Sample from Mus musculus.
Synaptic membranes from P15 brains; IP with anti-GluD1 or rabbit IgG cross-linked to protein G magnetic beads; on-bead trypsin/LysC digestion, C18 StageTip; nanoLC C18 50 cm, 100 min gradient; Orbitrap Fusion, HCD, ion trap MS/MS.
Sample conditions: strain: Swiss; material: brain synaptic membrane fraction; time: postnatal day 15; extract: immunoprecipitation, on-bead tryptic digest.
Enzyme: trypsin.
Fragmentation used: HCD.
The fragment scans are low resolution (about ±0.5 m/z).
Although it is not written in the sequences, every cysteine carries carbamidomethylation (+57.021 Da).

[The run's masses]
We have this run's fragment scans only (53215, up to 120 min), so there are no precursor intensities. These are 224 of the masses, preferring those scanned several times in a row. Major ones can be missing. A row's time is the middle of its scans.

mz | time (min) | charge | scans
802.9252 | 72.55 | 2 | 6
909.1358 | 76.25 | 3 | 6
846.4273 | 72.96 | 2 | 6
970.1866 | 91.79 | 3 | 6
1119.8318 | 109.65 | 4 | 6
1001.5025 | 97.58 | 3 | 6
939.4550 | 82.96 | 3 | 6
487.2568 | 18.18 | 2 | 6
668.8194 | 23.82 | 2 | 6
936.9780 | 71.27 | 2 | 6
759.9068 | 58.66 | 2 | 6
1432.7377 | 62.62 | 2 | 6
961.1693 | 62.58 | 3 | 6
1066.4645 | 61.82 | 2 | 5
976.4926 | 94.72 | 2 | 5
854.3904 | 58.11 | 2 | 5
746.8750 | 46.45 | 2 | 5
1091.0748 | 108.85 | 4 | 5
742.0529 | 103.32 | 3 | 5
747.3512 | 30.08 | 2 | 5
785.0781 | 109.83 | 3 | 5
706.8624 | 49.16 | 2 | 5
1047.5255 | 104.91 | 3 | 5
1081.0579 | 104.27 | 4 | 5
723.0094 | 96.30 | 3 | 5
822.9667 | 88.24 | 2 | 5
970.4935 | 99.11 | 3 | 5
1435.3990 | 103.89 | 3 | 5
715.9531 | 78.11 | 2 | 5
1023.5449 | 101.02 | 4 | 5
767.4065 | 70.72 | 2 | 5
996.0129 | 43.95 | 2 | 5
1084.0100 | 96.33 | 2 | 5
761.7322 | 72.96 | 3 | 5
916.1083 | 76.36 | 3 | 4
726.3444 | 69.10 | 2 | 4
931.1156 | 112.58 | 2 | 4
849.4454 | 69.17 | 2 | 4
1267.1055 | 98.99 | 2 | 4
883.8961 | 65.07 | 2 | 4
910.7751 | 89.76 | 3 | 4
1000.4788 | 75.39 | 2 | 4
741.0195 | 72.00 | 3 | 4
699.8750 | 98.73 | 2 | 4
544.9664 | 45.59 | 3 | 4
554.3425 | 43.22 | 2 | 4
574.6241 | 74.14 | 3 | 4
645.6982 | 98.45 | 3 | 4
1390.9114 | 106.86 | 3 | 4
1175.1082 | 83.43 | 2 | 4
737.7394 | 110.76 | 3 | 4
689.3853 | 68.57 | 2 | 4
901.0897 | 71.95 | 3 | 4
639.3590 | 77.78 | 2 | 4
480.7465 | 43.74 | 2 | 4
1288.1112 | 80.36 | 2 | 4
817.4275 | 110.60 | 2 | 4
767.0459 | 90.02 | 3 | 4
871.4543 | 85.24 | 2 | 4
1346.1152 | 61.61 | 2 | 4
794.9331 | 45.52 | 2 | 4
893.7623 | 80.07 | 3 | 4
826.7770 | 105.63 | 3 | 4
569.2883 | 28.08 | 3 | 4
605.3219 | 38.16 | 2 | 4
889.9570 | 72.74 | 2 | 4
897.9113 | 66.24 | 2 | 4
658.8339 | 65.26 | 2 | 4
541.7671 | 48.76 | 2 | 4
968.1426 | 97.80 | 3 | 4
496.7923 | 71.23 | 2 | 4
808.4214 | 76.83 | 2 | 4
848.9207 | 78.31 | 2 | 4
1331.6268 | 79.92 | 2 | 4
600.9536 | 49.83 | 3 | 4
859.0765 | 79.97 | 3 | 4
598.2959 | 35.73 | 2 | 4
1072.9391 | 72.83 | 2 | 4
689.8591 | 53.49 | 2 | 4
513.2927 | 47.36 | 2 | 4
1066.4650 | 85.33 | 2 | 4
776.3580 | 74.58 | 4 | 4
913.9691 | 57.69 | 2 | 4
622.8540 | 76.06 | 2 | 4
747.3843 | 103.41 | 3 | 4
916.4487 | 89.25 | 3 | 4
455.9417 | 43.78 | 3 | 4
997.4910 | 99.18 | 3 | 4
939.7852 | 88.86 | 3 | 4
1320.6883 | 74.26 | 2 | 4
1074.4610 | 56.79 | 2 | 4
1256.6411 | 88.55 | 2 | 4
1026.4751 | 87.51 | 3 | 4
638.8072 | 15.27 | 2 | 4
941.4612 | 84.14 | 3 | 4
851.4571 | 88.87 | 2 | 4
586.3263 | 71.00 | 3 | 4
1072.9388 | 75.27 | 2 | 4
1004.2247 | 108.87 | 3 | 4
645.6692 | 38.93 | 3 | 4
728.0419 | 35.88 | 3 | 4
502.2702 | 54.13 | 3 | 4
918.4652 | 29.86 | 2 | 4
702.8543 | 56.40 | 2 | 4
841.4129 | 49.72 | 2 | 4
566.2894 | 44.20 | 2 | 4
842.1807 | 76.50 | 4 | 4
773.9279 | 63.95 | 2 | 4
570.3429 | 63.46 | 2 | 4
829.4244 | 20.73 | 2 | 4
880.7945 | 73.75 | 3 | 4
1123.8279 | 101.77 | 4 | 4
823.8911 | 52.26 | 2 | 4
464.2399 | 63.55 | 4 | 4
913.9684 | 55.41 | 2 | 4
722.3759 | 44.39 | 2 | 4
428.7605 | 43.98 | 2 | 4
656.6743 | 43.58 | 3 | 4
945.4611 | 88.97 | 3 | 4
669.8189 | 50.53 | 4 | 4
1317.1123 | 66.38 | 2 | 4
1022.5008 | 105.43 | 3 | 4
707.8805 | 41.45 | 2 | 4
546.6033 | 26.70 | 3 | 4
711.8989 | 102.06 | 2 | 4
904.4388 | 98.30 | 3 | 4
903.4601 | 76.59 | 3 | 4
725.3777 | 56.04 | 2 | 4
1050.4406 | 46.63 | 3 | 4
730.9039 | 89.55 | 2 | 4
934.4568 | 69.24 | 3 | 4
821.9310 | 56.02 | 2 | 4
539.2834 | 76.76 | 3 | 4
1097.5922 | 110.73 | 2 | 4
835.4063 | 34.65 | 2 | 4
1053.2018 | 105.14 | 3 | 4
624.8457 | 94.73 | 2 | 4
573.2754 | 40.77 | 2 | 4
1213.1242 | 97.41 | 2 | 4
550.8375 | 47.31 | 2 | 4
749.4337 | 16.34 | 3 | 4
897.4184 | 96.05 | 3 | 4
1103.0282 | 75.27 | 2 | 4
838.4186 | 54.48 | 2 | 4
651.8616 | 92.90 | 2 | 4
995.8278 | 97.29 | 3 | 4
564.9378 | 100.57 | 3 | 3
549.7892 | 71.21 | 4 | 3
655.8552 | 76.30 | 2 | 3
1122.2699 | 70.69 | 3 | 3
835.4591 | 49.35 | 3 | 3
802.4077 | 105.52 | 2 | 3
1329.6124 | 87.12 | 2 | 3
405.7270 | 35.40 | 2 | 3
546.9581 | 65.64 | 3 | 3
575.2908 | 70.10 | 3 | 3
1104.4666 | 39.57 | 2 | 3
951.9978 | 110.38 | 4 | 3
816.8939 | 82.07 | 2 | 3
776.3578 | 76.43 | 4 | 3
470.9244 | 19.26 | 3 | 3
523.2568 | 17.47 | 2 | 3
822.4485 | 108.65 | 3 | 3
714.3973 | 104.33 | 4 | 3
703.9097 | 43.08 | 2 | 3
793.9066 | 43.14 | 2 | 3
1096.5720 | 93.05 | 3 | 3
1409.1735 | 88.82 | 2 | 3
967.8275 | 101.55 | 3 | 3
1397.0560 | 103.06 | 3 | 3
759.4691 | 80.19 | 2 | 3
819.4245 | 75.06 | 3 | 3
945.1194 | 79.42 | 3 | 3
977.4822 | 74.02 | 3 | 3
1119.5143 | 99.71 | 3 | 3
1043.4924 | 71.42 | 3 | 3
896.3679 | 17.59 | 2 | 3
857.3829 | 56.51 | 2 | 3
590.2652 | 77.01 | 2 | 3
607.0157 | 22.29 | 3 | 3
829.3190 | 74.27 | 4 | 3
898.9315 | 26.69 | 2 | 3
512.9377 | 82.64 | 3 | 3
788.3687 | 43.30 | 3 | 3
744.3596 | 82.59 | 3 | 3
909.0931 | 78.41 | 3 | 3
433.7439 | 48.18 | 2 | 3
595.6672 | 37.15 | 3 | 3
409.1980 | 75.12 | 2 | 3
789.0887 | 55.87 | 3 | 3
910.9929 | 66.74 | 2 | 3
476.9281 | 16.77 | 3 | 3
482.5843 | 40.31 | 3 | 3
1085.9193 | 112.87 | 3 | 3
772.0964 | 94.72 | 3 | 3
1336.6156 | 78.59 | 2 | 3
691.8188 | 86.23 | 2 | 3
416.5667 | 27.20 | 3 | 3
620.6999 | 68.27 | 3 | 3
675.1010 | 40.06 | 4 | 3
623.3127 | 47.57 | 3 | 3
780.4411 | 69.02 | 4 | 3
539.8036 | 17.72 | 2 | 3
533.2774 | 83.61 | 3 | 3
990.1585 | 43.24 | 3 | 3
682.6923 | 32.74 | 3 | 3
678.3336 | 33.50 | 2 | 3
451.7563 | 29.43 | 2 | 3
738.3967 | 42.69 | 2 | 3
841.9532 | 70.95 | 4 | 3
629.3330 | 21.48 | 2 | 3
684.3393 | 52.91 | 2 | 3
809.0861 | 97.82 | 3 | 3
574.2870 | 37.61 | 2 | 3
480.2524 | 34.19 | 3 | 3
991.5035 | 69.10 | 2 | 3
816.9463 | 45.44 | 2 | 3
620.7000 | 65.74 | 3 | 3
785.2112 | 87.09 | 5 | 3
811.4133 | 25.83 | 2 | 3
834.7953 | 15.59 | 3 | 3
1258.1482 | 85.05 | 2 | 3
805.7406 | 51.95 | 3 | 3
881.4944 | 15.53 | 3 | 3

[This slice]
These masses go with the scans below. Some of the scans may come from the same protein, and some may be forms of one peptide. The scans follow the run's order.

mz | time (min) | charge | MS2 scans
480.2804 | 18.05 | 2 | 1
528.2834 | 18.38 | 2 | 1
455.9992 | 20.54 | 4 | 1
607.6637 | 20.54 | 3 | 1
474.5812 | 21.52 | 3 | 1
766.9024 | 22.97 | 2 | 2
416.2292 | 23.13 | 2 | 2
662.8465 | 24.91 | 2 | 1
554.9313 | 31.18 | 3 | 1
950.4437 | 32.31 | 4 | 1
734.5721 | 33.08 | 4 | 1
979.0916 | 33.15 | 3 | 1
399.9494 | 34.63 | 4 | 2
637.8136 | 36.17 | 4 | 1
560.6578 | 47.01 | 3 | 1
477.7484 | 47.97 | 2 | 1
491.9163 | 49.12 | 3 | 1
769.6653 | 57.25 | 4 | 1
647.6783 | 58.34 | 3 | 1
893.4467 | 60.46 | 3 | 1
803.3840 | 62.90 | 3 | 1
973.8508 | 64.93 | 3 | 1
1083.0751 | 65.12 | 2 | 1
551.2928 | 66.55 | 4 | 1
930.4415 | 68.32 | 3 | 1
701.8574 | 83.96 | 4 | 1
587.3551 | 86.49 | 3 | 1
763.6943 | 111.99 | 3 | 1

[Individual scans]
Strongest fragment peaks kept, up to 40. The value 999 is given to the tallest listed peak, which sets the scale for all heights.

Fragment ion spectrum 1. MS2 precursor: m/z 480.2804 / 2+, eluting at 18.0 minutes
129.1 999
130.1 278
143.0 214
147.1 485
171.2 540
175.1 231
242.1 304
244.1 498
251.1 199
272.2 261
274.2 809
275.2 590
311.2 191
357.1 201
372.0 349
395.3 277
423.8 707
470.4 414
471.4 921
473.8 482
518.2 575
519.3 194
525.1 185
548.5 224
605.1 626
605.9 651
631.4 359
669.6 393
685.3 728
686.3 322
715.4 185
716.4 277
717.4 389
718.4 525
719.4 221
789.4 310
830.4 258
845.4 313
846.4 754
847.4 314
Potential peptides:
1) LGASLGADKK, probability 99%
Peak assignments:
129.1 999 y1-H2O
130.1 278 ?
143.0 214 a2
147.1 485 y1
171.2 540 b2
175.1 231 ?
242.1 304 b3
244.1 498 ?
251.1 199 ?
272.2 261 ?
274.2 809 ?
275.2 590 y2
311.2 191 b4-H2O
357.1 201 ?
372.0 349 ?
395.3 277 y8^2
423.8 707 y9^2
470.4 414 ?
471.4 921 precursor-H2O^2
473.8 482 ?
518.2 575 y5
519.3 194 y5+i
525.1 185 ?
548.5 224 ?
605.1 626 ?
605.9 651 ?
631.4 359 y6
669.6 393 ?
685.3 728 b8
686.3 322 b8+i
715.4 185 ?
716.4 277 ?
717.4 389 ?
718.4 525 y7
719.4 221 y7+i
789.4 310 y8
830.4 258 ?
845.4 313 ?
846.4 754 y9
847.4 314 y9+i

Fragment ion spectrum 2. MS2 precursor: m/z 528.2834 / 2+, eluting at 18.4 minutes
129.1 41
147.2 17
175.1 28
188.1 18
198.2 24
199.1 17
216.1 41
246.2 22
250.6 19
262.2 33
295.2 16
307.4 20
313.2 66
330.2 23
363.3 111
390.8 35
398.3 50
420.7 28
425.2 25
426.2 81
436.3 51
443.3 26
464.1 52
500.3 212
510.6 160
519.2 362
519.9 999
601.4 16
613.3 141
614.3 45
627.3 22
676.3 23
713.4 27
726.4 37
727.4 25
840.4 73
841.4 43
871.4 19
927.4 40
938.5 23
Potential peptides:
1) QSNLLHTSR, probability 99%
Peak assignments:
129.1 41 ?
147.2 17 ?
175.1 28 y1
188.1 18 a2
198.2 24 b2-H2O
199.1 17 ?
216.1 41 b2
246.2 22 ?
250.6 19 ?
262.2 33 y2
295.2 16 ?
307.4 20 y5^2
313.2 66 b3-NH3
330.2 23 b3
363.3 111 y3
390.8 35 ?
398.3 50 ?
420.7 28 y7^2
425.2 25 b4-H2O
426.2 81 b4-NH3
436.3 51 ?
443.3 26 b4
464.1 52 ?
500.3 212 y4
510.6 160 ?
519.2 362 precursor-H2O^2
519.9 999 ?
601.4 16 ?
613.3 141 y5
614.3 45 y5+i
627.3 22 ?
676.3 23 b6-NH3
713.4 27 ?
726.4 37 y6
727.4 25 ?
840.4 73 y7
841.4 43 y7+i
871.4 19 ?
927.4 40 y8
938.5 23 ?

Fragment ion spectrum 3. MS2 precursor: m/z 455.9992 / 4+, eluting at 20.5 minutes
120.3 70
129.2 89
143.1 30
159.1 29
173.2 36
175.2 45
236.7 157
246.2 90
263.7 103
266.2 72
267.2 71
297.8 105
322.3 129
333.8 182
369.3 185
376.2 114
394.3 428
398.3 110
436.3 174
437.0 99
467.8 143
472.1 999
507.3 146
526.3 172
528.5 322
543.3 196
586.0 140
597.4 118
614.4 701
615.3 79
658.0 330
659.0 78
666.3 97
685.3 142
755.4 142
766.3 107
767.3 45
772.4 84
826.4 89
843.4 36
Potential peptides:
1) HQQLSGDLAVEKRPSR, probability 99%
Peak assignments:
120.3 70 ?
129.2 89 ?
143.1 30 ?
159.1 29 ?
173.2 36 ?
175.2 45 y1
236.7 157 ?
246.2 90 ?
263.7 103 ?
266.2 72 b2
267.2 71 ?
297.8 105 b5^2
322.3 129 y5^2
333.8 182 ?
369.3 185 ?
376.2 114 b3-H2O
394.3 428 b3
398.3 110 ?
436.3 174 y7^2 or b12^3
437.0 99 ?
467.8 143 ?
472.1 999 y8^2
507.3 146 b4
526.3 172 ?
528.5 322 y9^2
543.3 196 ?
586.0 140 y10^2
597.4 118 ?
614.4 701 y11^2
615.3 79 ?
658.0 330 y12^2
659.0 78 ?
666.3 97 ?
685.3 142 ?
755.4 142 y6-NH3
766.3 107 b7
767.3 45 b7+i
772.4 84 y6
826.4 89 ?
843.4 36 ?

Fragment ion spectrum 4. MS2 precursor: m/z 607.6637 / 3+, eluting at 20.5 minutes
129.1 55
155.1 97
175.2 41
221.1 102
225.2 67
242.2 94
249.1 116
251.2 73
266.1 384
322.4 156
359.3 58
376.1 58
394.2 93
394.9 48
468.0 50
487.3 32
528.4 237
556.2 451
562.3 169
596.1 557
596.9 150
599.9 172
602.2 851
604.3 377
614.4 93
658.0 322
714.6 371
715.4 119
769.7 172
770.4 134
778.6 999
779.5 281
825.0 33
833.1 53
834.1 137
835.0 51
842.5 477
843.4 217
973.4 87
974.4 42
The same neutral mass as scan 3, at another charge and at about the same time. Recurring here: scan 3's b2, b3, y1, y5^2, y9^2, y11^2 and y12^2.
Potential peptides:
1) HQQLSGDLAVEKRPSR, probability 99%
Peak assignments:
129.1 55 ?
155.1 97 ?
175.2 41 y1
221.1 102 ?
225.2 67 ?
242.2 94 ?
249.1 116 b2-NH3
251.2 73 ?
266.1 384 b2
322.4 156 y5^2
359.3 58 y3
376.1 58 b3-H2O
394.2 93 b3
394.9 48 ?
468.0 50 ?
487.3 32 ?
528.4 237 y9^2
556.2 451 ?
562.3 169 y15^3
596.1 557 ?
596.9 150 ?
599.9 172 ?
602.2 851 ?
604.3 377 ?
614.4 93 y11^2
658.0 322 y12^2
714.6 371 y13^2
715.4 119 ?
769.7 172 y14-H2O^2
770.4 134 ?
778.6 999 y14^2
779.5 281 ?
825.0 33 ?
833.1 53 ?
834.1 137 ?
835.0 51 ?
842.5 477 y15^2
843.4 217 ?
973.4 87 ?
974.4 42 ?

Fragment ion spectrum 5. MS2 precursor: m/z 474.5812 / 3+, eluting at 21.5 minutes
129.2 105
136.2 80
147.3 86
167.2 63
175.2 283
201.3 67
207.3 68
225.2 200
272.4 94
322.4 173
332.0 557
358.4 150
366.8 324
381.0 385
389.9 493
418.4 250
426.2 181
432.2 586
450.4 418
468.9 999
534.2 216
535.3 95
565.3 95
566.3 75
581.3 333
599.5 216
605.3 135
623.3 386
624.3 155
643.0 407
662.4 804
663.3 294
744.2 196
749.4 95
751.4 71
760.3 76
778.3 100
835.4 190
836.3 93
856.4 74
Potential peptides:
1) HSLEVGHPDFRK, probability 99%
Peak assignments:
129.2 105 y1-H2O
136.2 80 ?
147.3 86 y1
167.2 63 ?
175.2 283 ?
201.3 67 ?
207.3 68 b2-H2O
225.2 200 b2
272.4 94 ?
322.4 173 ?
332.0 557 y5^2
358.4 150 ?
366.8 324 ?
381.0 385 b7^2
389.9 493 ?
418.4 250 ?
426.2 181 b11^3
432.2 586 y3-H2O
450.4 418 y3
468.9 999 precursor-H2O^3
534.2 216 ?
535.3 95 ?
565.3 95 y4
566.3 75 ?
581.3 333 ?
599.5 216 y10^2
605.3 135 b6-H2O
623.3 386 b6
624.3 155 b6+i
643.0 407 y11^2
662.4 804 y5
663.3 294 y5+i
744.2 196 ?
749.4 95 ?
751.4 71 ?
760.3 76 b7
778.3 100 ?
835.4 190 ?
836.3 93 ?
856.4 74 y7

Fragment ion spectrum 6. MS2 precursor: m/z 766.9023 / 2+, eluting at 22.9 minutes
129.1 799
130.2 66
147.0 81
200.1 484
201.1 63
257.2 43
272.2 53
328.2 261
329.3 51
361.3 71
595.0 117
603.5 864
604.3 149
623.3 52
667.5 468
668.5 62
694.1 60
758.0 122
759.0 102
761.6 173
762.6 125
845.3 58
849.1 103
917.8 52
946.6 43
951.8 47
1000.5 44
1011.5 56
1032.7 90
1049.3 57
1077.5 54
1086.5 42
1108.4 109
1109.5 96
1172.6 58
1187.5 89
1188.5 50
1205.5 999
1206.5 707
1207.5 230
Potential peptides:
1) AKKPPGESDFDTIK, probability 99%
Peak assignments:
129.1 799 y1-H2O
130.2 66 ?
147.0 81 y1
200.1 484 b2
201.1 63 ?
257.2 43 ?
272.2 53 ?
328.2 261 b3
329.3 51 ?
361.3 71 y3
595.0 117 ?
603.5 864 y11^2
604.3 149 ?
623.3 52 y5
667.5 468 y12^2
668.5 62 ?
694.1 60 ?
758.0 122 precursor-H2O^2
759.0 102 ?
761.6 173 ?
762.6 125 ?
845.3 58 ?
849.1 103 ?
917.8 52 ?
946.6 43 ?
951.8 47 ?
1000.5 44 ?
1011.5 56 y9
1032.7 90 ?
1049.3 57 ?
1077.5 54 ?
1086.5 42 ?
1108.4 109 y10
1109.5 96 y10+i
1172.6 58 b11
1187.5 89 y11-H2O
1188.5 50 ?
1205.5 999 y11
1206.5 707 y11+i
1207.5 230 ?

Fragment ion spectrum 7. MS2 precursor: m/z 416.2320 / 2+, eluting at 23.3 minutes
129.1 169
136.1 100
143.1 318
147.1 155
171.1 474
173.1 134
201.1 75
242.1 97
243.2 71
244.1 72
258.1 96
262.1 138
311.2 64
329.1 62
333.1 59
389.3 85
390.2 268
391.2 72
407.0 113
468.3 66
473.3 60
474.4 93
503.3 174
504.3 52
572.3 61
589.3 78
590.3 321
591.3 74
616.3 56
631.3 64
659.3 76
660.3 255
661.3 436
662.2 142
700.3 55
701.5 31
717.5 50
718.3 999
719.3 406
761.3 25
Relative to scan 1, the neutral mass is about 128.10 Da lighter. Recurring here: scan 1's b2, b3 and y1. Moved by the same mass: that scan's y5 to 390.2 (y4 here), y6 to 503.3 (y5 here), y7 to 590.3 (y6 here), y8 to 661.3 (y7 here), y9 to 718.3 (y8 here).
Potential peptides:
1) LGASLGADK, probability 99%
Peak assignments:
129.1 169 y1-H2O
136.1 100 ?
143.1 318 a2
147.1 155 y1
171.1 474 b2
173.1 134 ?
201.1 75 ?
242.1 97 b3
243.2 71 ?
244.1 72 y2-H2O
258.1 96 ?
262.1 138 y2
311.2 64 b4-H2O
329.1 62 b4
333.1 59 y3
389.3 85 ?
390.2 268 y4
391.2 72 y4+i
407.0 113 precursor-H2O^2
468.3 66 ?
473.3 60 ?
474.4 93 ?
503.3 174 y5
504.3 52 y5+i
572.3 61 y6-H2O
589.3 78 ?
590.3 321 y6
591.3 74 y6+i
616.3 56 ?
631.3 64 ?
659.3 76 ?
660.3 255 ?
661.3 436 y7
662.2 142 y7+i
700.3 55 y8-H2O
701.5 31 y8-H2O+i
717.5 50 ?
718.3 999 y8
719.3 406 y8+i
761.3 25 ?

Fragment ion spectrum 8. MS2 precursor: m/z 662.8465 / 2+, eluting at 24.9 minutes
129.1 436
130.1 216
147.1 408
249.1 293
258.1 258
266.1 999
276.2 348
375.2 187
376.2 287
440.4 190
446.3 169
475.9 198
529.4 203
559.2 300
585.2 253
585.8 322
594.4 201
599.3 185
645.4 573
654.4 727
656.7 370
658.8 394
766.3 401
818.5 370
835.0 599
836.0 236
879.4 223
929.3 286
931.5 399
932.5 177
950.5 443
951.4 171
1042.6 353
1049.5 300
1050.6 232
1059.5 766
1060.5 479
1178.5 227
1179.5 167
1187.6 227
Relative to scan 3, the neutral mass is about 496.29 Da lighter. Shared peaks include that scan's b2 and b7. Moved by the same mass: scan 3's y6 to 276.2 (y2 here).
Potential peptides:
1) HQQLSGDLAVEK, probability 99%
Peak assignments:
129.1 436 y1-H2O
130.1 216 ?
147.1 408 y1
249.1 293 b2-NH3
258.1 258 y2-H2O
266.1 999 b2
276.2 348 y2
375.2 187 y3
376.2 287 b3-H2O
440.4 190 b8^2
446.3 169 y4
475.9 198 b9^2
529.4 203 ?
559.2 300 y5
585.2 253 ?
585.8 322 ?
594.4 201 b5 or y11^2
599.3 185 ?
645.4 573 ?
654.4 727 ?
656.7 370 ?
658.8 394 ?
766.3 401 b7
818.5 370 y8
835.0 599 ?
836.0 236 ?
879.4 223 b8
929.3 286 ?
931.5 399 y9
932.5 177 y9+i
950.5 443 b9
951.4 171 b9+i
1042.6 353 y10-NH3
1049.5 300 b10
1050.6 232 b10+i
1059.5 766 y10
1060.5 479 y10+i
1178.5 227 b11
1179.5 167 b11+i
1187.6 227 y11

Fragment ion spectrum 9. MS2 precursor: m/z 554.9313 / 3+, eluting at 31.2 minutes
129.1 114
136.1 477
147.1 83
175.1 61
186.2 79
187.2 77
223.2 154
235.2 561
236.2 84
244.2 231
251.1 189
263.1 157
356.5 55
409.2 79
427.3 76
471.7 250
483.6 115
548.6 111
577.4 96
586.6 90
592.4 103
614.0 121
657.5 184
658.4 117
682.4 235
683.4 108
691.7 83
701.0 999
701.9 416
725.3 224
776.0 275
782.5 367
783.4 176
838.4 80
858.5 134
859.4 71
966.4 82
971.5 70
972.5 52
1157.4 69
Potential peptides:
1) VYSSMEQLSQHEPK, probability 99%
Peak assignments:
129.1 114 y1-H2O
136.1 477 immonium Y
147.1 83 y1
175.1 61 ?
186.2 79 ?
187.2 77 ?
223.2 154 ?
235.2 561 a2
236.2 84 ?
244.2 231 y2
251.1 189 ?
263.1 157 b2
356.5 55 ?
409.2 79 a4
427.3 76 ?
471.7 250 ?
483.6 115 y8^2
548.6 111 y9^2
577.4 96 b10^2
586.6 90 ?
592.4 103 ?
614.0 121 y10^2
657.5 184 y11^2
658.4 117 ?
682.4 235 ?
683.4 108 ?
691.7 83 ?
701.0 999 y12^2
701.9 416 ?
725.3 224 y6
776.0 275 ?
782.5 367 y13^2
783.4 176 ?
838.4 80 y7
858.5 134 ?
859.4 71 ?
966.4 82 y8
971.5 70 ?
972.5 52 ?
1157.4 69 ?

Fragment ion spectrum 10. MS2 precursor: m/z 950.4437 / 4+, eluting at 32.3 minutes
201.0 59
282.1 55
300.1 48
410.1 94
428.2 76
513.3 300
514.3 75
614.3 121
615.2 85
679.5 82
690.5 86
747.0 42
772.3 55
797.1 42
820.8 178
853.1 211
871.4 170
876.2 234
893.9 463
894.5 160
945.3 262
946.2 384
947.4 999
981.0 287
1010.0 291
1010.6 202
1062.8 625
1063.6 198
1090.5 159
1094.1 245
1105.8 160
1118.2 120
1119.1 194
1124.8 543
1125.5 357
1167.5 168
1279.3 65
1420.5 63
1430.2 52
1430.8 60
Potential peptides:
1) EAVQGEGTSTPGEPEATERSHPGDLGPPSKDGDPSGPR, probability 90%
Peak assignments:
201.0 59 b2
282.1 55 b3-H2O
300.1 48 b3
410.1 94 b4-H2O
428.2 76 b4
513.3 300 y5
514.3 75 y5+i
614.3 121 b6
615.2 85 ?
679.5 82 ?
690.5 86 y14^2
747.0 42 ?
772.3 55 b8
797.1 42 ?
820.8 178 y24^3
853.1 211 y25^3
871.4 170 ?
876.2 234 ?
893.9 463 ?
894.5 160 ?
945.3 262 ?
946.2 384 precursor-H2O^4
947.4 999 y28^3
981.0 287 y29^3
1010.0 291 y30^3
1010.6 202 ?
1062.8 625 y32^3
1063.6 198 ?
1090.5 159 ?
1094.1 245 ?
1105.8 160 y33^3
1118.2 120 ?
1119.1 194 ?
1124.8 543 b22^2 or y34^3
1125.5 357 ?
1167.5 168 y35^3
1279.3 65 ?
1420.5 63 y28^2
1430.2 52 ?
1430.8 60 ?

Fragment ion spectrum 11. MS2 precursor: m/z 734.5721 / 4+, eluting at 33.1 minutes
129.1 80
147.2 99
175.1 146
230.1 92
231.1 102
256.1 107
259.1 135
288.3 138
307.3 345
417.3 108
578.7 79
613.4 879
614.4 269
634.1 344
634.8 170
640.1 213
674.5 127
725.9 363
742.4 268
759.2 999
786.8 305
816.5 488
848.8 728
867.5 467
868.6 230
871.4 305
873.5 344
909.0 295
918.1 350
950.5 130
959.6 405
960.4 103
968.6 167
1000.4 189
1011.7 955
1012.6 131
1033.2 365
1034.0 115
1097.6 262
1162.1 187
Potential peptides:
1) SDRYHHVNSYDEDDTTEEEPVEIR, probability 99%
Peak assignments:
129.1 80 ?
147.2 99 ?
175.1 146 y1
230.1 92 ?
231.1 102 ?
256.1 107 ?
259.1 135 y4^2
288.3 138 y2
307.3 345 y5^2
417.3 108 y3
578.7 79 b14^3
613.4 879 y5
614.4 269 y5+i
634.1 344 ?
634.8 170 ?
640.1 213 ?
674.5 127 ?
725.9 363 ?
742.4 268 y6
759.2 999 ?
786.8 305 ?
816.5 488 ?
848.8 728 ?
867.5 467 b14^2
868.6 230 ?
871.4 305 y7
873.5 344 ?
909.0 295 b15-H2O^2
918.1 350 b15^2
950.5 130 y23^3
959.6 405 b16-H2O^2
960.4 103 ?
968.6 167 b16^2
1000.4 189 y8
1011.7 955 ?
1012.6 131 ?
1033.2 365 b17^2
1034.0 115 ?
1097.6 262 b18^2
1162.1 187 b19^2

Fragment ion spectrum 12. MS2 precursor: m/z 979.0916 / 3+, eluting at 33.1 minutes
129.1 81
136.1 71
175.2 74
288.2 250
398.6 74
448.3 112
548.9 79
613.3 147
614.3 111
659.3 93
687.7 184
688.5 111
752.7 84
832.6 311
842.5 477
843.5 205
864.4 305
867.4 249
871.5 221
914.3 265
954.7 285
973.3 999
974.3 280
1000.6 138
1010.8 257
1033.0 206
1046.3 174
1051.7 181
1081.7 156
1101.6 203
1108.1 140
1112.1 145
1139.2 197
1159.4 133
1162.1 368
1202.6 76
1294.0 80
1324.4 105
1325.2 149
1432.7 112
The same neutral mass as scan 11, at another charge and at about the same time. Recurring here: scan 11's b17^2, b19^2, y1, y2, y5, y7 and y8.
Potential peptides:
1) SDRYHHVNSYDEDDTTEEEPVEIR, probability 99%
Peak assignments:
129.1 81 ?
136.1 71 immonium Y
175.2 74 y1
288.2 250 y2
398.6 74 b6^2
448.3 112 b7^2
548.9 79 b9^2
613.3 147 y5
614.3 111 ?
659.3 93 b5
687.7 184 b11^2
688.5 111 ?
752.7 84 b12^2
832.6 311 ?
842.5 477 ?
843.5 205 ?
864.4 305 ?
867.4 249 b14^2 or a7
871.5 221 y7
914.3 265 ?
954.7 285 ?
973.3 999 precursor-H2O^3
974.3 280 ?
1000.6 138 y8
1010.8 257 ?
1033.0 206 b17^2
1046.3 174 ?
1051.7 181 ?
1081.7 156 ?
1101.6 203 y9
1108.1 140 ?
1112.1 145 ?
1139.2 197 y19^2
1159.4 133 ?
1162.1 368 b19^2
1202.6 76 y10
1294.0 80 ?
1324.4 105 b22^2
1325.2 149 ?
1432.7 112 y12

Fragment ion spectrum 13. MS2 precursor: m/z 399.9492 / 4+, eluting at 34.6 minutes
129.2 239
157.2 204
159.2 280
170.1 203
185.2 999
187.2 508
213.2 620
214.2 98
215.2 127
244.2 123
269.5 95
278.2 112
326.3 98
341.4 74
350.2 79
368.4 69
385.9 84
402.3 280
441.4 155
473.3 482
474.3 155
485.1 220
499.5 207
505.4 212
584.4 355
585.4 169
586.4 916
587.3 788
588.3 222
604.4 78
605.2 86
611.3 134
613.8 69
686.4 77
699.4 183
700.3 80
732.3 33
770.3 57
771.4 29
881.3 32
Potential peptides:
1) LAWEAQQAHFHMK, probability 98%
Peak assignments:
129.2 239 y1-H2O
157.2 204 a2
159.2 280 immonium W
170.1 203 ?
185.2 999 b2
187.2 508 ?
213.2 620 ?
214.2 98 ?
215.2 127 ?
244.2 123 ?
269.5 95 ?
278.2 112 y2
326.3 98 ?
341.4 74 ?
350.2 79 ?
368.4 69 ?
385.9 84 y6^2
402.3 280 ?
441.4 155 ?
473.3 482 ?
474.3 155 ?
485.1 220 ?
499.5 207 ?
505.4 212 ?
584.4 355 ?
585.4 169 ?
586.4 916 ?
587.3 788 ?
588.3 222 ?
604.4 78 ?
605.2 86 ?
611.3 134 ?
613.8 69 y10^2
686.4 77 ?
699.4 183 y5 or b6
700.3 80 ?
732.3 33 ?
770.3 57 y6
771.4 29 y6+i
881.3 32 ?

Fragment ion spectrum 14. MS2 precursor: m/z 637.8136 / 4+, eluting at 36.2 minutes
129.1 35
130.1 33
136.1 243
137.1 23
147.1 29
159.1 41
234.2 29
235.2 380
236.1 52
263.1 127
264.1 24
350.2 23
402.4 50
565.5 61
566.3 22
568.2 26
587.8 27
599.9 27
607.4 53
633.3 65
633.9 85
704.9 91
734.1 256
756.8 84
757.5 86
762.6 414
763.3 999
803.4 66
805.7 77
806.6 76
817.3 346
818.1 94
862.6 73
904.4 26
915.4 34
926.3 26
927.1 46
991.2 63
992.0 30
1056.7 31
Against scan 9, this peptide measures about 885.45 Da heavier. The peaks in common include scan 9's b2 and y1. Shifted by that mass, divided by the ion's charge: scan 9's y9^2 to 991.2 (y19^2 here), y10^2 to 1056.7 (y20^2 here).
Potential peptides:
1) VYSSMEQLSQHEPKTPVSASGASK, probability 99%
Peak assignments:
129.1 35 y1-H2O
130.1 33 ?
136.1 243 immonium Y
137.1 23 ?
147.1 29 y1
159.1 41 ?
234.2 29 y2
235.2 380 a2
236.1 52 ?
263.1 127 b2
264.1 24 ?
350.2 23 b3
402.4 50 y9^2
565.5 61 y12^2
566.3 22 ?
568.2 26 b5
587.8 27 ?
599.9 27 ?
607.4 53 y7
633.3 65 ?
633.9 85 ?
704.9 91 y20^3
734.1 256 y21^3
756.8 84 y22-H2O^3
757.5 86 ?
762.6 414 y15^2
763.3 999 ?
803.4 66 y9
805.7 77 ?
806.6 76 ?
817.3 346 y23^3
818.1 94 ?
862.6 73 y17^2
904.4 26 y10
915.4 34 ?
926.3 26 ?
927.1 46 ?
991.2 63 y19^2
992.0 30 ?
1056.7 31 y20^2

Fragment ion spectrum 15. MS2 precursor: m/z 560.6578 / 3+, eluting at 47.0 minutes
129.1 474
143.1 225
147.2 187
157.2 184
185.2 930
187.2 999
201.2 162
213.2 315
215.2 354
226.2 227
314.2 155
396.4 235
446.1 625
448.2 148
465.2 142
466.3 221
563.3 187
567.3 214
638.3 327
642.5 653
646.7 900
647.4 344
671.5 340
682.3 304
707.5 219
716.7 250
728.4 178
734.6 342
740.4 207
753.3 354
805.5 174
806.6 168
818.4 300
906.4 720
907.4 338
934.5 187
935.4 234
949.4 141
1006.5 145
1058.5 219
Potential peptides:
1) LVAIPKPAVPTTTDEK, probability 90%
Peak assignments:
129.1 474 y1-H2O
143.1 225 ?
147.2 187 y1
157.2 184 ?
185.2 930 a2
187.2 999 ?
201.2 162 ?
213.2 315 b2
215.2 354 ?
226.2 227 ?
314.2 155 ?
396.4 235 ?
446.1 625 y8^2
448.2 148 ?
465.2 142 ?
466.3 221 a5 or y13^3
563.3 187 ?
567.3 214 ?
638.3 327 ?
642.5 653 y12^2
646.7 900 ?
647.4 344 ?
671.5 340 ?
682.3 304 ?
707.5 219 ?
716.7 250 ?
728.4 178 ?
734.6 342 y14^2
740.4 207 ?
753.3 354 ?
805.5 174 ?
806.6 168 ?
818.4 300 ?
906.4 720 ?
907.4 338 ?
934.5 187 ?
935.4 234 ?
949.4 141 ?
1006.5 145 ?
1058.5 219 y10

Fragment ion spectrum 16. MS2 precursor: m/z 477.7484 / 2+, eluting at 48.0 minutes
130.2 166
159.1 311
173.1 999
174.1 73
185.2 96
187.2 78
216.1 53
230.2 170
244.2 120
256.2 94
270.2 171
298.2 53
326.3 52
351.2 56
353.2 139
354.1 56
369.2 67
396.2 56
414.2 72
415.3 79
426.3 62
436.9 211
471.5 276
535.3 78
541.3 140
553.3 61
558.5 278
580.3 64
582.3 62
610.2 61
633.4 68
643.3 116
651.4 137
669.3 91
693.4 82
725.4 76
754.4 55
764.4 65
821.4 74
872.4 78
Potential peptides:
1) TGAPSPASLGP, probability 99%
Peak assignments:
130.2 166 ?
159.1 311 b2
173.1 999 y2
174.1 73 ?
185.2 96 ?
187.2 78 ?
216.1 53 ?
230.2 170 b3
244.2 120 ?
256.2 94 ?
270.2 171 ?
298.2 53 ?
326.3 52 ?
351.2 56 ?
353.2 139 ?
354.1 56 ?
369.2 67 ?
396.2 56 b5-H2O
414.2 72 b5
415.3 79 ?
426.3 62 y5-H2O
436.9 211 ?
471.5 276 ?
535.3 78 ?
541.3 140 y6
553.3 61 ?
558.5 278 ?
580.3 64 ?
582.3 62 b7
610.2 61 y7-H2O
633.4 68 ?
643.3 116 ?
651.4 137 b8-H2O
669.3 91 b8
693.4 82 ?
725.4 76 y8
754.4 55 a9
764.4 65 b9-H2O
821.4 74 b10-H2O
872.4 78 ?

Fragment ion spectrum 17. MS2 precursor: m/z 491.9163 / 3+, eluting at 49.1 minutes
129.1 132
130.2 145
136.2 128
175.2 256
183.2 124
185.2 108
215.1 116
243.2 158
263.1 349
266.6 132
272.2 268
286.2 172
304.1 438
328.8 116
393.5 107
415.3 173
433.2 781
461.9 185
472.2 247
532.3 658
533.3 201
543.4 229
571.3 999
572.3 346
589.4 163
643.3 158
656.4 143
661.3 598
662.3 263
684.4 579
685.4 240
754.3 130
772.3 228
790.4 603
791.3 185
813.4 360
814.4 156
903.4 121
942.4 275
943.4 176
Potential peptides:
1) ERWVLEEVEER, probability 99%
Peak assignments:
129.1 132 ?
130.2 145 ?
136.2 128 ?
175.2 256 y1
183.2 124 ?
185.2 108 ?
215.1 116 ?
243.2 158 ?
263.1 349 ?
266.6 132 y4^2
272.2 268 ?
286.2 172 b2 or b4^2
304.1 438 y2
328.8 116 ?
393.5 107 ?
415.3 173 y3-H2O
433.2 781 y3
461.9 185 ?
472.2 247 b3 or b7^2
532.3 658 y4
533.3 201 y4+i
543.4 229 ?
571.3 999 b4
572.3 346 b4+i
589.4 163 ?
643.3 158 y5-H2O
656.4 143 ?
661.3 598 y5
662.3 263 y5+i
684.4 579 b5
685.4 240 b5+i
754.3 130 ?
772.3 228 y6-H2O
790.4 603 y6
791.3 185 y6+i
813.4 360 b6
814.4 156 b6+i
903.4 121 y7
942.4 275 b7
943.4 176 b7+i

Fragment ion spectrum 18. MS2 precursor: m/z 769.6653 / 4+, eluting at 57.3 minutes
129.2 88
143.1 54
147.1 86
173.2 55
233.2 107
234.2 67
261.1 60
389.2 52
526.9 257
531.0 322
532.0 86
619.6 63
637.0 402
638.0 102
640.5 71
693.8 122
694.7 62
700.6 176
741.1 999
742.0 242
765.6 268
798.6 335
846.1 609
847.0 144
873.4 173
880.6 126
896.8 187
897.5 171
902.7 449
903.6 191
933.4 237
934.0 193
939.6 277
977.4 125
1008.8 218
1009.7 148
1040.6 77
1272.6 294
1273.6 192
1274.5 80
Potential peptides:
1) RLGRQESPLSLGADPLLPDGVQRPMASSK, probability 90%
Peak assignments:
129.2 88 a1 or y1-H2O
143.1 54 ?
147.1 86 y1
173.2 55 ?
233.2 107 ?
234.2 67 ?
261.1 60 ?
389.2 52 ?
526.9 257 b15^3 or y15-H2O^3
531.0 322 y10^2
532.0 86 ?
619.6 63 b11^2
637.0 402 y12^2
638.0 102 ?
640.5 71 ?
693.8 122 y13^2
694.7 62 ?
700.6 176 ?
741.1 999 b14^2
742.0 242 ?
765.6 268 precursor-H2O^4
798.6 335 y15^2
846.1 609 b16^2
847.0 144 ?
873.4 173 ?
880.6 126 ?
896.8 187 ?
897.5 171 ?
902.7 449 b17^2
903.6 191 ?
933.4 237 ?
934.0 193 ?
939.6 277 ?
977.4 125 b28^3
1008.8 218 b19^2
1009.7 148 ?
1040.6 77 ?
1272.6 294 y12
1273.6 192 y12+i
1274.5 80 ?

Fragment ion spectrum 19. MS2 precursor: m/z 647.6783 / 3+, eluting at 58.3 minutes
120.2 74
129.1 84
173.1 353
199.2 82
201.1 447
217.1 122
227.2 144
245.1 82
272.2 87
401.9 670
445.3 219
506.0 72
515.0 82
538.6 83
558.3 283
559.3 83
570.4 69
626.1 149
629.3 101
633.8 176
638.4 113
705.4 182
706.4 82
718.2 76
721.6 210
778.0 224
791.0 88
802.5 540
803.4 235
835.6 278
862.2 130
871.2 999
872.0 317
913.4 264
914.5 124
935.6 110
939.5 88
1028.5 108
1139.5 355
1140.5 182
Potential peptides:
1) AEADLVRGTPEPFLAQAR, probability 99%
Peak assignments:
120.2 74 immonium F
129.1 84 ?
173.1 353 a2
199.2 82 ?
201.1 447 b2
217.1 122 ?
227.2 144 ?
245.1 82 ?
272.2 87 b3
401.9 670 y7^2
445.3 219 y4
506.0 72 ?
515.0 82 y9^2
538.6 83 ?
558.3 283 y5
559.3 83 y5+i
570.4 69 b11^2
626.1 149 ?
629.3 101 ?
633.8 176 ?
638.4 113 ?
705.4 182 y6
706.4 82 y6+i
718.2 76 ?
721.6 210 y13^2
778.0 224 y14^2
791.0 88 ?
802.5 540 y7
803.4 235 y7+i
835.6 278 y15^2
862.2 130 y16-H2O^2
871.2 999 y16^2
872.0 317 ?
913.4 264 b9
914.5 124 ?
935.6 110 y17^2
939.5 88 ?
1028.5 108 y9
1139.5 355 b11
1140.5 182 b11+i

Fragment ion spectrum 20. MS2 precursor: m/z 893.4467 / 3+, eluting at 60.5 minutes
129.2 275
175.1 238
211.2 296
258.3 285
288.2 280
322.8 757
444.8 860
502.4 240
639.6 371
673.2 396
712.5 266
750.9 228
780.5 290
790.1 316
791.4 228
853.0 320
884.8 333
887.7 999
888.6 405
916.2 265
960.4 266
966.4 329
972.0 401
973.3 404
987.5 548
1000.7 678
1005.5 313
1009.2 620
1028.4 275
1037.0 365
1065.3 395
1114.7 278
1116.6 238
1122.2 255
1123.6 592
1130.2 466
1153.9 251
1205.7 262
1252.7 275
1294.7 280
Potential peptides:
1) FSALLEPSRFTAPQEDEDEARLR with an M+1 precursor, probability 90%
Peak assignments:
129.2 275 ?
175.1 238 y1
211.2 296 ?
258.3 285 y4^2
288.2 280 y2
322.8 757 y5^2
444.8 860 y7^2
502.4 240 y8^2
639.6 371 ?
673.2 396 y17^3
712.5 266 ?
750.9 228 ?
780.5 290 ?
790.1 316 ?
791.4 228 y20^3 or b21-H2O^3
853.0 320 ?
884.8 333 ?
887.7 999 ?
888.6 405 ?
916.2 265 ?
960.4 266 y16^2 or b17^2
966.4 329 ?
972.0 401 ?
973.3 404 ?
987.5 548 ?
1000.7 678 ?
1005.5 313 ?
1009.2 620 y17^2
1028.4 275 ?
1037.0 365 ?
1065.3 395 ?
1114.7 278 ?
1116.6 238 ?
1122.2 255 ?
1123.6 592 ?
1130.2 466 y19^2
1153.9 251 ?
1205.7 262 ?
1252.7 275 ?
1294.7 280 ?

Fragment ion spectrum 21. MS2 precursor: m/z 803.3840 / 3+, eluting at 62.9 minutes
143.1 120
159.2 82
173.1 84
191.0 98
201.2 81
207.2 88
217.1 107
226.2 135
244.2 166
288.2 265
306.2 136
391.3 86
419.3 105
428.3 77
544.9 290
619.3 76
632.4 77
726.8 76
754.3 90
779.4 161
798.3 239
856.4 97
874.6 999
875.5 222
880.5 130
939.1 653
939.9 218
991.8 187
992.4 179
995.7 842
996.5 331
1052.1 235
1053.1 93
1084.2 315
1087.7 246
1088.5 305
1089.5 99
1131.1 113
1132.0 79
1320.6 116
Potential peptides:
1) FSALLEPSRFTAPQEDEDEAR, probability 90%
Peak assignments:
143.1 120 ?
159.2 82 ?
173.1 84 ?
191.0 98 ?
201.2 81 ?
207.2 88 a2
217.1 107 b2-H2O
226.2 135 ?
244.2 166 ?
288.2 265 b3-H2O
306.2 136 b3
391.3 86 a4
419.3 105 b4
428.3 77 ?
544.9 290 y9^2
619.3 76 y5
632.4 77 ?
726.8 76 ?
754.3 90 ?
779.4 161 ?
798.3 239 ?
856.4 97 ?
874.6 999 y15^2
875.5 222 ?
880.5 130 ?
939.1 653 y16^2
939.9 218 ?
991.8 187 ?
992.4 179 ?
995.7 842 y17^2
996.5 331 ?
1052.1 235 y18^2
1053.1 93 ?
1084.2 315 ?
1087.7 246 y19^2
1088.5 305 y9
1089.5 99 y9+i
1131.1 113 y20^2
1132.0 79 ?
1320.6 116 b12

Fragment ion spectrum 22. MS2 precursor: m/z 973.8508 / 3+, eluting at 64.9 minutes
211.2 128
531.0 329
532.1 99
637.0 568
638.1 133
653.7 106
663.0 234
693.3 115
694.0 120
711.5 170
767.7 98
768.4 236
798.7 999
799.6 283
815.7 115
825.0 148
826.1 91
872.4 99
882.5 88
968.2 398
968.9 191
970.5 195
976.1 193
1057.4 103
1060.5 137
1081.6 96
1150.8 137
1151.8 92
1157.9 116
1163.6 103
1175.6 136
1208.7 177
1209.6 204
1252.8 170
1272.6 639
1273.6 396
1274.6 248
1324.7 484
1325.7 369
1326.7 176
Compared with scan 18, this peptide measures about 156.10 Da lighter. Shared peaks include that scan's y10^2, y12, y12^2, y13^2 and y15^2. Shifted by that mass, divided by the ion's charge: that scan's b14^2 to 663.0 (b13^2 here).
Potential peptides:
1) LGRQESPLSLGADPLLPDGVQRPMASSK, probability 90%
Peak assignments:
211.2 128 ?
531.0 329 y10^2
532.1 99 ?
637.0 568 y12^2
638.1 133 ?
653.7 106 ?
663.0 234 b13^2
693.3 115 y13^2
694.0 120 ?
711.5 170 b14^2
767.7 98 b22^3 or b15^2
768.4 236 b7
798.7 999 y15^2
799.6 283 ?
815.7 115 ?
825.0 148 ?
826.1 91 ?
872.4 99 ?
882.5 88 y17-H2O^2
968.2 398 precursor-H2O^3
968.9 191 ?
970.5 195 ?
976.1 193 ?
1057.4 103 ?
1060.5 137 y10
1081.6 96 b10
1150.8 137 b22^2
1151.8 92 ?
1157.9 116 ?
1163.6 103 ?
1175.6 136 y11
1208.7 177 ?
1209.6 204 b12
1252.8 170 ?
1272.6 639 y12
1273.6 396 y12+i
1274.6 248 ?
1324.7 484 b13
1325.7 369 b13+i
1326.7 176 ?

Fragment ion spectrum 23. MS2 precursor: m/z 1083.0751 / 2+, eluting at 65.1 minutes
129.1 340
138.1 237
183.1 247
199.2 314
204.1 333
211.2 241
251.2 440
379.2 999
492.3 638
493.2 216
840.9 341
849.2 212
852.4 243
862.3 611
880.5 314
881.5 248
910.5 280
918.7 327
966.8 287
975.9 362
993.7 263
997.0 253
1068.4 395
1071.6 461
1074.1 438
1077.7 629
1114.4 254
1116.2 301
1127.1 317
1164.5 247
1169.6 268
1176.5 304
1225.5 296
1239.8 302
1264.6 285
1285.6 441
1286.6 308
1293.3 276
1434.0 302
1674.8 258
Potential peptides:
1) LHQLPYQPTVDELHFLSK, probability 90%
Peak assignments:
129.1 340 y1-H2O
138.1 237 ?
183.1 247 ?
199.2 314 ?
204.1 333 ?
211.2 241 ?
251.2 440 b2
379.2 999 b3
492.3 638 b4
493.2 216 b4+i
840.9 341 ?
849.2 212 ?
852.4 243 a7
862.3 611 ?
880.5 314 b7
881.5 248 ?
910.5 280 ?
918.7 327 ?
966.8 287 b16^2
975.9 362 ?
993.7 263 ?
997.0 253 ?
1068.4 395 ?
1071.6 461 ?
1074.1 438 precursor-H2O^2
1077.7 629 ?
1114.4 254 ?
1116.2 301 ?
1127.1 317 ?
1164.5 247 ?
1169.6 268 ?
1176.5 304 ?
1225.5 296 ?
1239.8 302 ?
1264.6 285 a11
1285.6 441 y11
1286.6 308 y11+i
1293.3 276 ?
1434.0 302 ?
1674.8 258 ?

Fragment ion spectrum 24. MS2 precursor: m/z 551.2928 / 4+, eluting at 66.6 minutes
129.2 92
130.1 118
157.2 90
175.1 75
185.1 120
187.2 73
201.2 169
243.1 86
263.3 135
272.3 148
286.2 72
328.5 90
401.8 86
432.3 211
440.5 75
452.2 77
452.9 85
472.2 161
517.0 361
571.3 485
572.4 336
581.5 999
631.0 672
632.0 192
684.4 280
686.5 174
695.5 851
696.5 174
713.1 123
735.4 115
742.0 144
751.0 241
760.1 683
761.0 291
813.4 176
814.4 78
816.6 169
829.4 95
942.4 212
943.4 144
Against scan 17, the neutral mass is about 728.42 Da heavier. The peaks in common include that scan's b4, b5, b6, b7 and y1. Shifted by that mass, divided by the ion's charge: that scan's y4^2 to 631.0 (y11^2 here).
Potential peptides:
1) ERWVLEEVEERTTLSGLR, probability 99%
Peak assignments:
129.2 92 ?
130.1 118 ?
157.2 90 y1-H2O
175.1 75 y1
185.1 120 ?
187.2 73 ?
201.2 169 ?
243.1 86 ?
263.3 135 ?
272.3 148 ?
286.2 72 ?
328.5 90 ?
401.8 86 ?
432.3 211 y4
440.5 75 ?
452.2 77 y8^2
452.9 85 ?
472.2 161 b3
517.0 361 y9^2
571.3 485 b4
572.4 336 ?
581.5 999 y10^2
631.0 672 y11^2
632.0 192 ?
684.4 280 b5
686.5 174 y12-H2O^2
695.5 851 y12^2
696.5 174 ?
713.1 123 ?
735.4 115 ?
742.0 144 ?
751.0 241 y13-H2O^2
760.1 683 y13^2
761.0 291 ?
813.4 176 b6
814.4 78 b6+i
816.6 169 y14^2
829.4 95 b13^2
942.4 212 b7
943.4 144 b7+i

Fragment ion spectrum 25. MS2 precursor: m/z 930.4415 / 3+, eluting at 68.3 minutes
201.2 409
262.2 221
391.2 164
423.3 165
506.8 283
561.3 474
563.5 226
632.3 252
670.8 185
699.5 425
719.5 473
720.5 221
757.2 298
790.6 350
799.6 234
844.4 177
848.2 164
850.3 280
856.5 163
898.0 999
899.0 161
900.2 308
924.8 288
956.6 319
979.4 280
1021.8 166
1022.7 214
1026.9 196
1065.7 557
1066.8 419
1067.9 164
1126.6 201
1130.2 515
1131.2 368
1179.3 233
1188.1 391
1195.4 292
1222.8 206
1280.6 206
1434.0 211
Potential peptides:
1) DLDGQESMIERTPDVQESPEDLGVK with an M+2 precursor, probability 90%
Peak assignments:
201.2 409 a2
262.2 221 ?
391.2 164 ?
423.3 165 ?
506.8 283 ?
561.3 474 ?
563.5 226 ?
632.3 252 ?
670.8 185 ?
699.5 425 ?
719.5 473 ?
720.5 221 ?
757.2 298 y7 or y14^2
790.6 350 ?
799.6 234 ?
844.4 177 y8
848.2 164 ?
850.3 280 ?
856.5 163 ?
898.0 999 ?
899.0 161 ?
900.2 308 y16^2
924.8 288 ?
956.6 319 y17^2
979.4 280 ?
1021.8 166 y18^2
1022.7 214 ?
1026.9 196 ?
1065.7 557 y19^2
1066.8 419 ?
1067.9 164 ?
1126.6 201 ?
1130.2 515 y20^2
1131.2 368 ?
1179.3 233 ?
1188.1 391 ?
1195.4 292 ?
1222.8 206 y22^2
1280.6 206 ?
1434.0 211 ?

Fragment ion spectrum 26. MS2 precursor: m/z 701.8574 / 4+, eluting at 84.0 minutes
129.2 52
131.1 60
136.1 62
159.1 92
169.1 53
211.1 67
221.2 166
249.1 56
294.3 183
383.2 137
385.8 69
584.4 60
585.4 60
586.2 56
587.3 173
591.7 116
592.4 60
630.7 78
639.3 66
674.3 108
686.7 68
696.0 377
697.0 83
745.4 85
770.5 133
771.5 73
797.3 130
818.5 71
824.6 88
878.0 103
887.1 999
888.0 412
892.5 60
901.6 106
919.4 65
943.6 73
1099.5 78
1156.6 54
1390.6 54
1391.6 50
Potential peptides:
1) SASATALSVMIPAVDPHGGSPLASPMSPR, probability 90%
Peak assignments:
129.2 52 ?
131.1 60 a2
136.1 62 ?
159.1 92 b2
169.1 53 ?
211.1 67 ?
221.2 166 ?
249.1 56 ?
294.3 183 y5^2
383.2 137 ?
385.8 69 ?
584.4 60 b7-H2O
585.4 60 ?
586.2 56 ?
587.3 173 y5
591.7 116 y18^3
592.4 60 ?
630.7 78 ?
639.3 66 ?
674.3 108 y6
686.7 68 ?
696.0 377 y14^2
697.0 83 ?
745.4 85 y7
770.5 133 b9-H2O
771.5 73 b9-H2O+i
797.3 130 ?
818.5 71 ?
824.6 88 ?
878.0 103 y18-H2O^2
887.1 999 y18^2
888.0 412 ?
892.5 60 ?
901.6 106 b10-H2O
919.4 65 b10
943.6 73 y19^2
1099.5 78 y11
1156.6 54 y12
1390.6 54 y14
1391.6 50 y14+i

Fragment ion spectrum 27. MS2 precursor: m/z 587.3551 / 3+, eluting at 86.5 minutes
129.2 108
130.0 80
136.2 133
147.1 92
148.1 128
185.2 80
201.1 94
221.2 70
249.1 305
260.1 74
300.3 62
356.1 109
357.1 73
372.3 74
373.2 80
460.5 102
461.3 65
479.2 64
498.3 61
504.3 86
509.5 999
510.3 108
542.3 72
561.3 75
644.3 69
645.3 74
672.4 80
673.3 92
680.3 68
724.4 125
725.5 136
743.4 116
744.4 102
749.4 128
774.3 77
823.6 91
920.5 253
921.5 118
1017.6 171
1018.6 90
Potential peptides:
1) QMLVSLAPPVLTLHLK, probability 99%
Peak assignments:
129.2 108 y1-H2O
130.0 80 ?
136.2 133 ?
147.1 92 y1
148.1 128 ?
185.2 80 ?
201.1 94 ?
221.2 70 ?
249.1 305 ?
260.1 74 ?
300.3 62 ?
356.1 109 b3-NH3
357.1 73 ?
372.3 74 b7^2
373.2 80 b3
460.5 102 b9-H2O^2 or y8^2
461.3 65 ?
479.2 64 ?
498.3 61 ?
504.3 86 ?
509.5 999 y9^2
510.3 108 y4
542.3 72 b5-NH3
561.3 75 ?
644.3 69 ?
645.3 74 ?
672.4 80 b6
673.3 92 b13-H2O^2
680.3 68 ?
724.4 125 y6
725.5 136 b7-H2O
743.4 116 b7
744.4 102 ?
749.4 128 ?
774.3 77 ?
823.6 91 y7
920.5 253 y8
921.5 118 y8+i
1017.6 171 y9
1018.6 90 ?

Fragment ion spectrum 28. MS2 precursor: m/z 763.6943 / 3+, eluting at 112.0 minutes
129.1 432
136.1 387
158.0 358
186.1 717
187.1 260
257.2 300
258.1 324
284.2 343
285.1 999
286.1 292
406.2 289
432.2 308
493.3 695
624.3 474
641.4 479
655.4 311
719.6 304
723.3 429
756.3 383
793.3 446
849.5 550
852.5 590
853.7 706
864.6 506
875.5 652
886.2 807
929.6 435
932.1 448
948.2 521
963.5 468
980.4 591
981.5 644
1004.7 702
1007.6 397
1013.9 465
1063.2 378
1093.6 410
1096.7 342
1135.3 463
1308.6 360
Potential peptides:
1) NAVFSPSMFGSALQEVMSMQK, probability 99%
Peak assignments:
129.1 432 y1-H2O
136.1 387 ?
158.0 358 a2
186.1 717 b2
187.1 260 ?
257.2 300 a3 or y2-H2O
258.1 324 ?
284.2 343 ?
285.1 999 b3
286.1 292 ?
406.2 289 y3
432.2 308 b4
493.3 695 y4
624.3 474 y5
641.4 479 ?
655.4 311 b13^2
719.6 304 b14^2
723.3 429 y6
756.3 383 ?
793.3 446 ?
849.5 550 ?
852.5 590 y7
853.7 706 ?
864.6 506 ?
875.5 652 ?
886.2 807 y16^2
929.6 435 y17^2
932.1 448 ?
948.2 521 ?
963.5 468 b9-H2O or y8-NH3
980.4 591 y8
981.5 644 b9
1004.7 702 ?
1007.6 397 ?
1013.9 465 ?
1063.2 378 b20-H2O^2
1093.6 410 y9
1096.7 342 ?
1135.3 463 ?
1308.6 360 y12

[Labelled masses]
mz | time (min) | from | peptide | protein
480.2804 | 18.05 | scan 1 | LGASLGADKK | Mast1
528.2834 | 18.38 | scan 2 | QSNLLHTSR | Mast1
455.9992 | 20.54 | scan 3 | HQQLSGDLAVEKRPSR | Mast1
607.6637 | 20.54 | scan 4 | HQQLSGDLAVEKRPSR | Mast1
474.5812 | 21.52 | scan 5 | HSLEVGHPDFRK | Mast1
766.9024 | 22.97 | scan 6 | AKKPPGESDFDTIK | Mast1
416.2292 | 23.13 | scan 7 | LGASLGADK | Mast1
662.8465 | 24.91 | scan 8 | HQQLSGDLAVEK | Mast1
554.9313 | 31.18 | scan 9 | VYSSMEQLSQHEPK | Mast1
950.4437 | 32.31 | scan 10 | EAVQGEGTSTPGEPEATERSHPGDLGPPSKDGDPSGPR | Mast1
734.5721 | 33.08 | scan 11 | SDRYHHVNSYDEDDTTEEEPVEIR | Mast1
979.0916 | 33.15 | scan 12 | SDRYHHVNSYDEDDTTEEEPVEIR | Mast1
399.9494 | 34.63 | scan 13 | LAWEAQQAHFHMK | Arhgap39
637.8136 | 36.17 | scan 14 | VYSSMEQLSQHEPKTPVSASGASK | Mast1
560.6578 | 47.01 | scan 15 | LVAIPKPAVPTTTDEK | Aff4
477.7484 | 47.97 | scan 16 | TGAPSPASLGP | Mast1
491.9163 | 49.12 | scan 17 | ERWVLEEVEER | Mast1
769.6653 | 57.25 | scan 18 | RLGRQESPLSLGADPLLPDGVQRPMASSK | Mast1
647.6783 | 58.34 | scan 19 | AEADLVRGTPEPFLAQAR | Arhgap39
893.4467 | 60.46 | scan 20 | FSALLEPSRFTAPQEDEDEARLR with an M+1 precursor | Mast1
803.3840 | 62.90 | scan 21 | FSALLEPSRFTAPQEDEDEAR | Mast1
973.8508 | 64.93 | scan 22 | LGRQESPLSLGADPLLPDGVQRPMASSK | Mast1
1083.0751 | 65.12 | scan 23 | LHQLPYQPTVDELHFLSK | Mast1
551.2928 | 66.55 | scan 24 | ERWVLEEVEERTTLSGLR | Mast1
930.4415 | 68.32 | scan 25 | DLDGQESMIERTPDVQESPEDLGVK with an M+2 precursor | Usp16
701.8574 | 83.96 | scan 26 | SASATALSVMIPAVDPHGGSPLASPMSPR | Mast1
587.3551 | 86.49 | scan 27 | QMLVSLAPPVLTLHLK | Usp16
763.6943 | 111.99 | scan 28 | NAVFSPSMFGSALQEVMSMQK | Arhgap39

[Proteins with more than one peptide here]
- Scans 1, 2, 3, 4, 5, 6, 7, 8, 9, 10, 11, 12, 14, 16, 17, 18, 20, 21, 22, 23, 24 and 26: 20 peptides of Microtubule-associated serine/threonine-protein kinase 1 (Mast1, Q9R1L5). These scans cover residues 118-135, 367-380, 681-704, 716-739, 800-822, 842-879, 891-906, 914-942, 1103-1111, 1272-1281, 1287-1298, 1332-1360, 1479-1496 and 1560-1570 of its 1570 residues.
- Scans 13, 19 and 28: 3 peptides of Rho GTPase-activating protein 39 (Arhgap39, P59281). These scans cover residues 534-564 and 904-924 of its 1107 residues.
- Scans 25 and 27: 2 peptides of Ubiquitin carboxyl-terminal hydrolase 16 (Usp16, Q99LG0). These scans cover residues 514-538 and 684-699 of its 825 residues.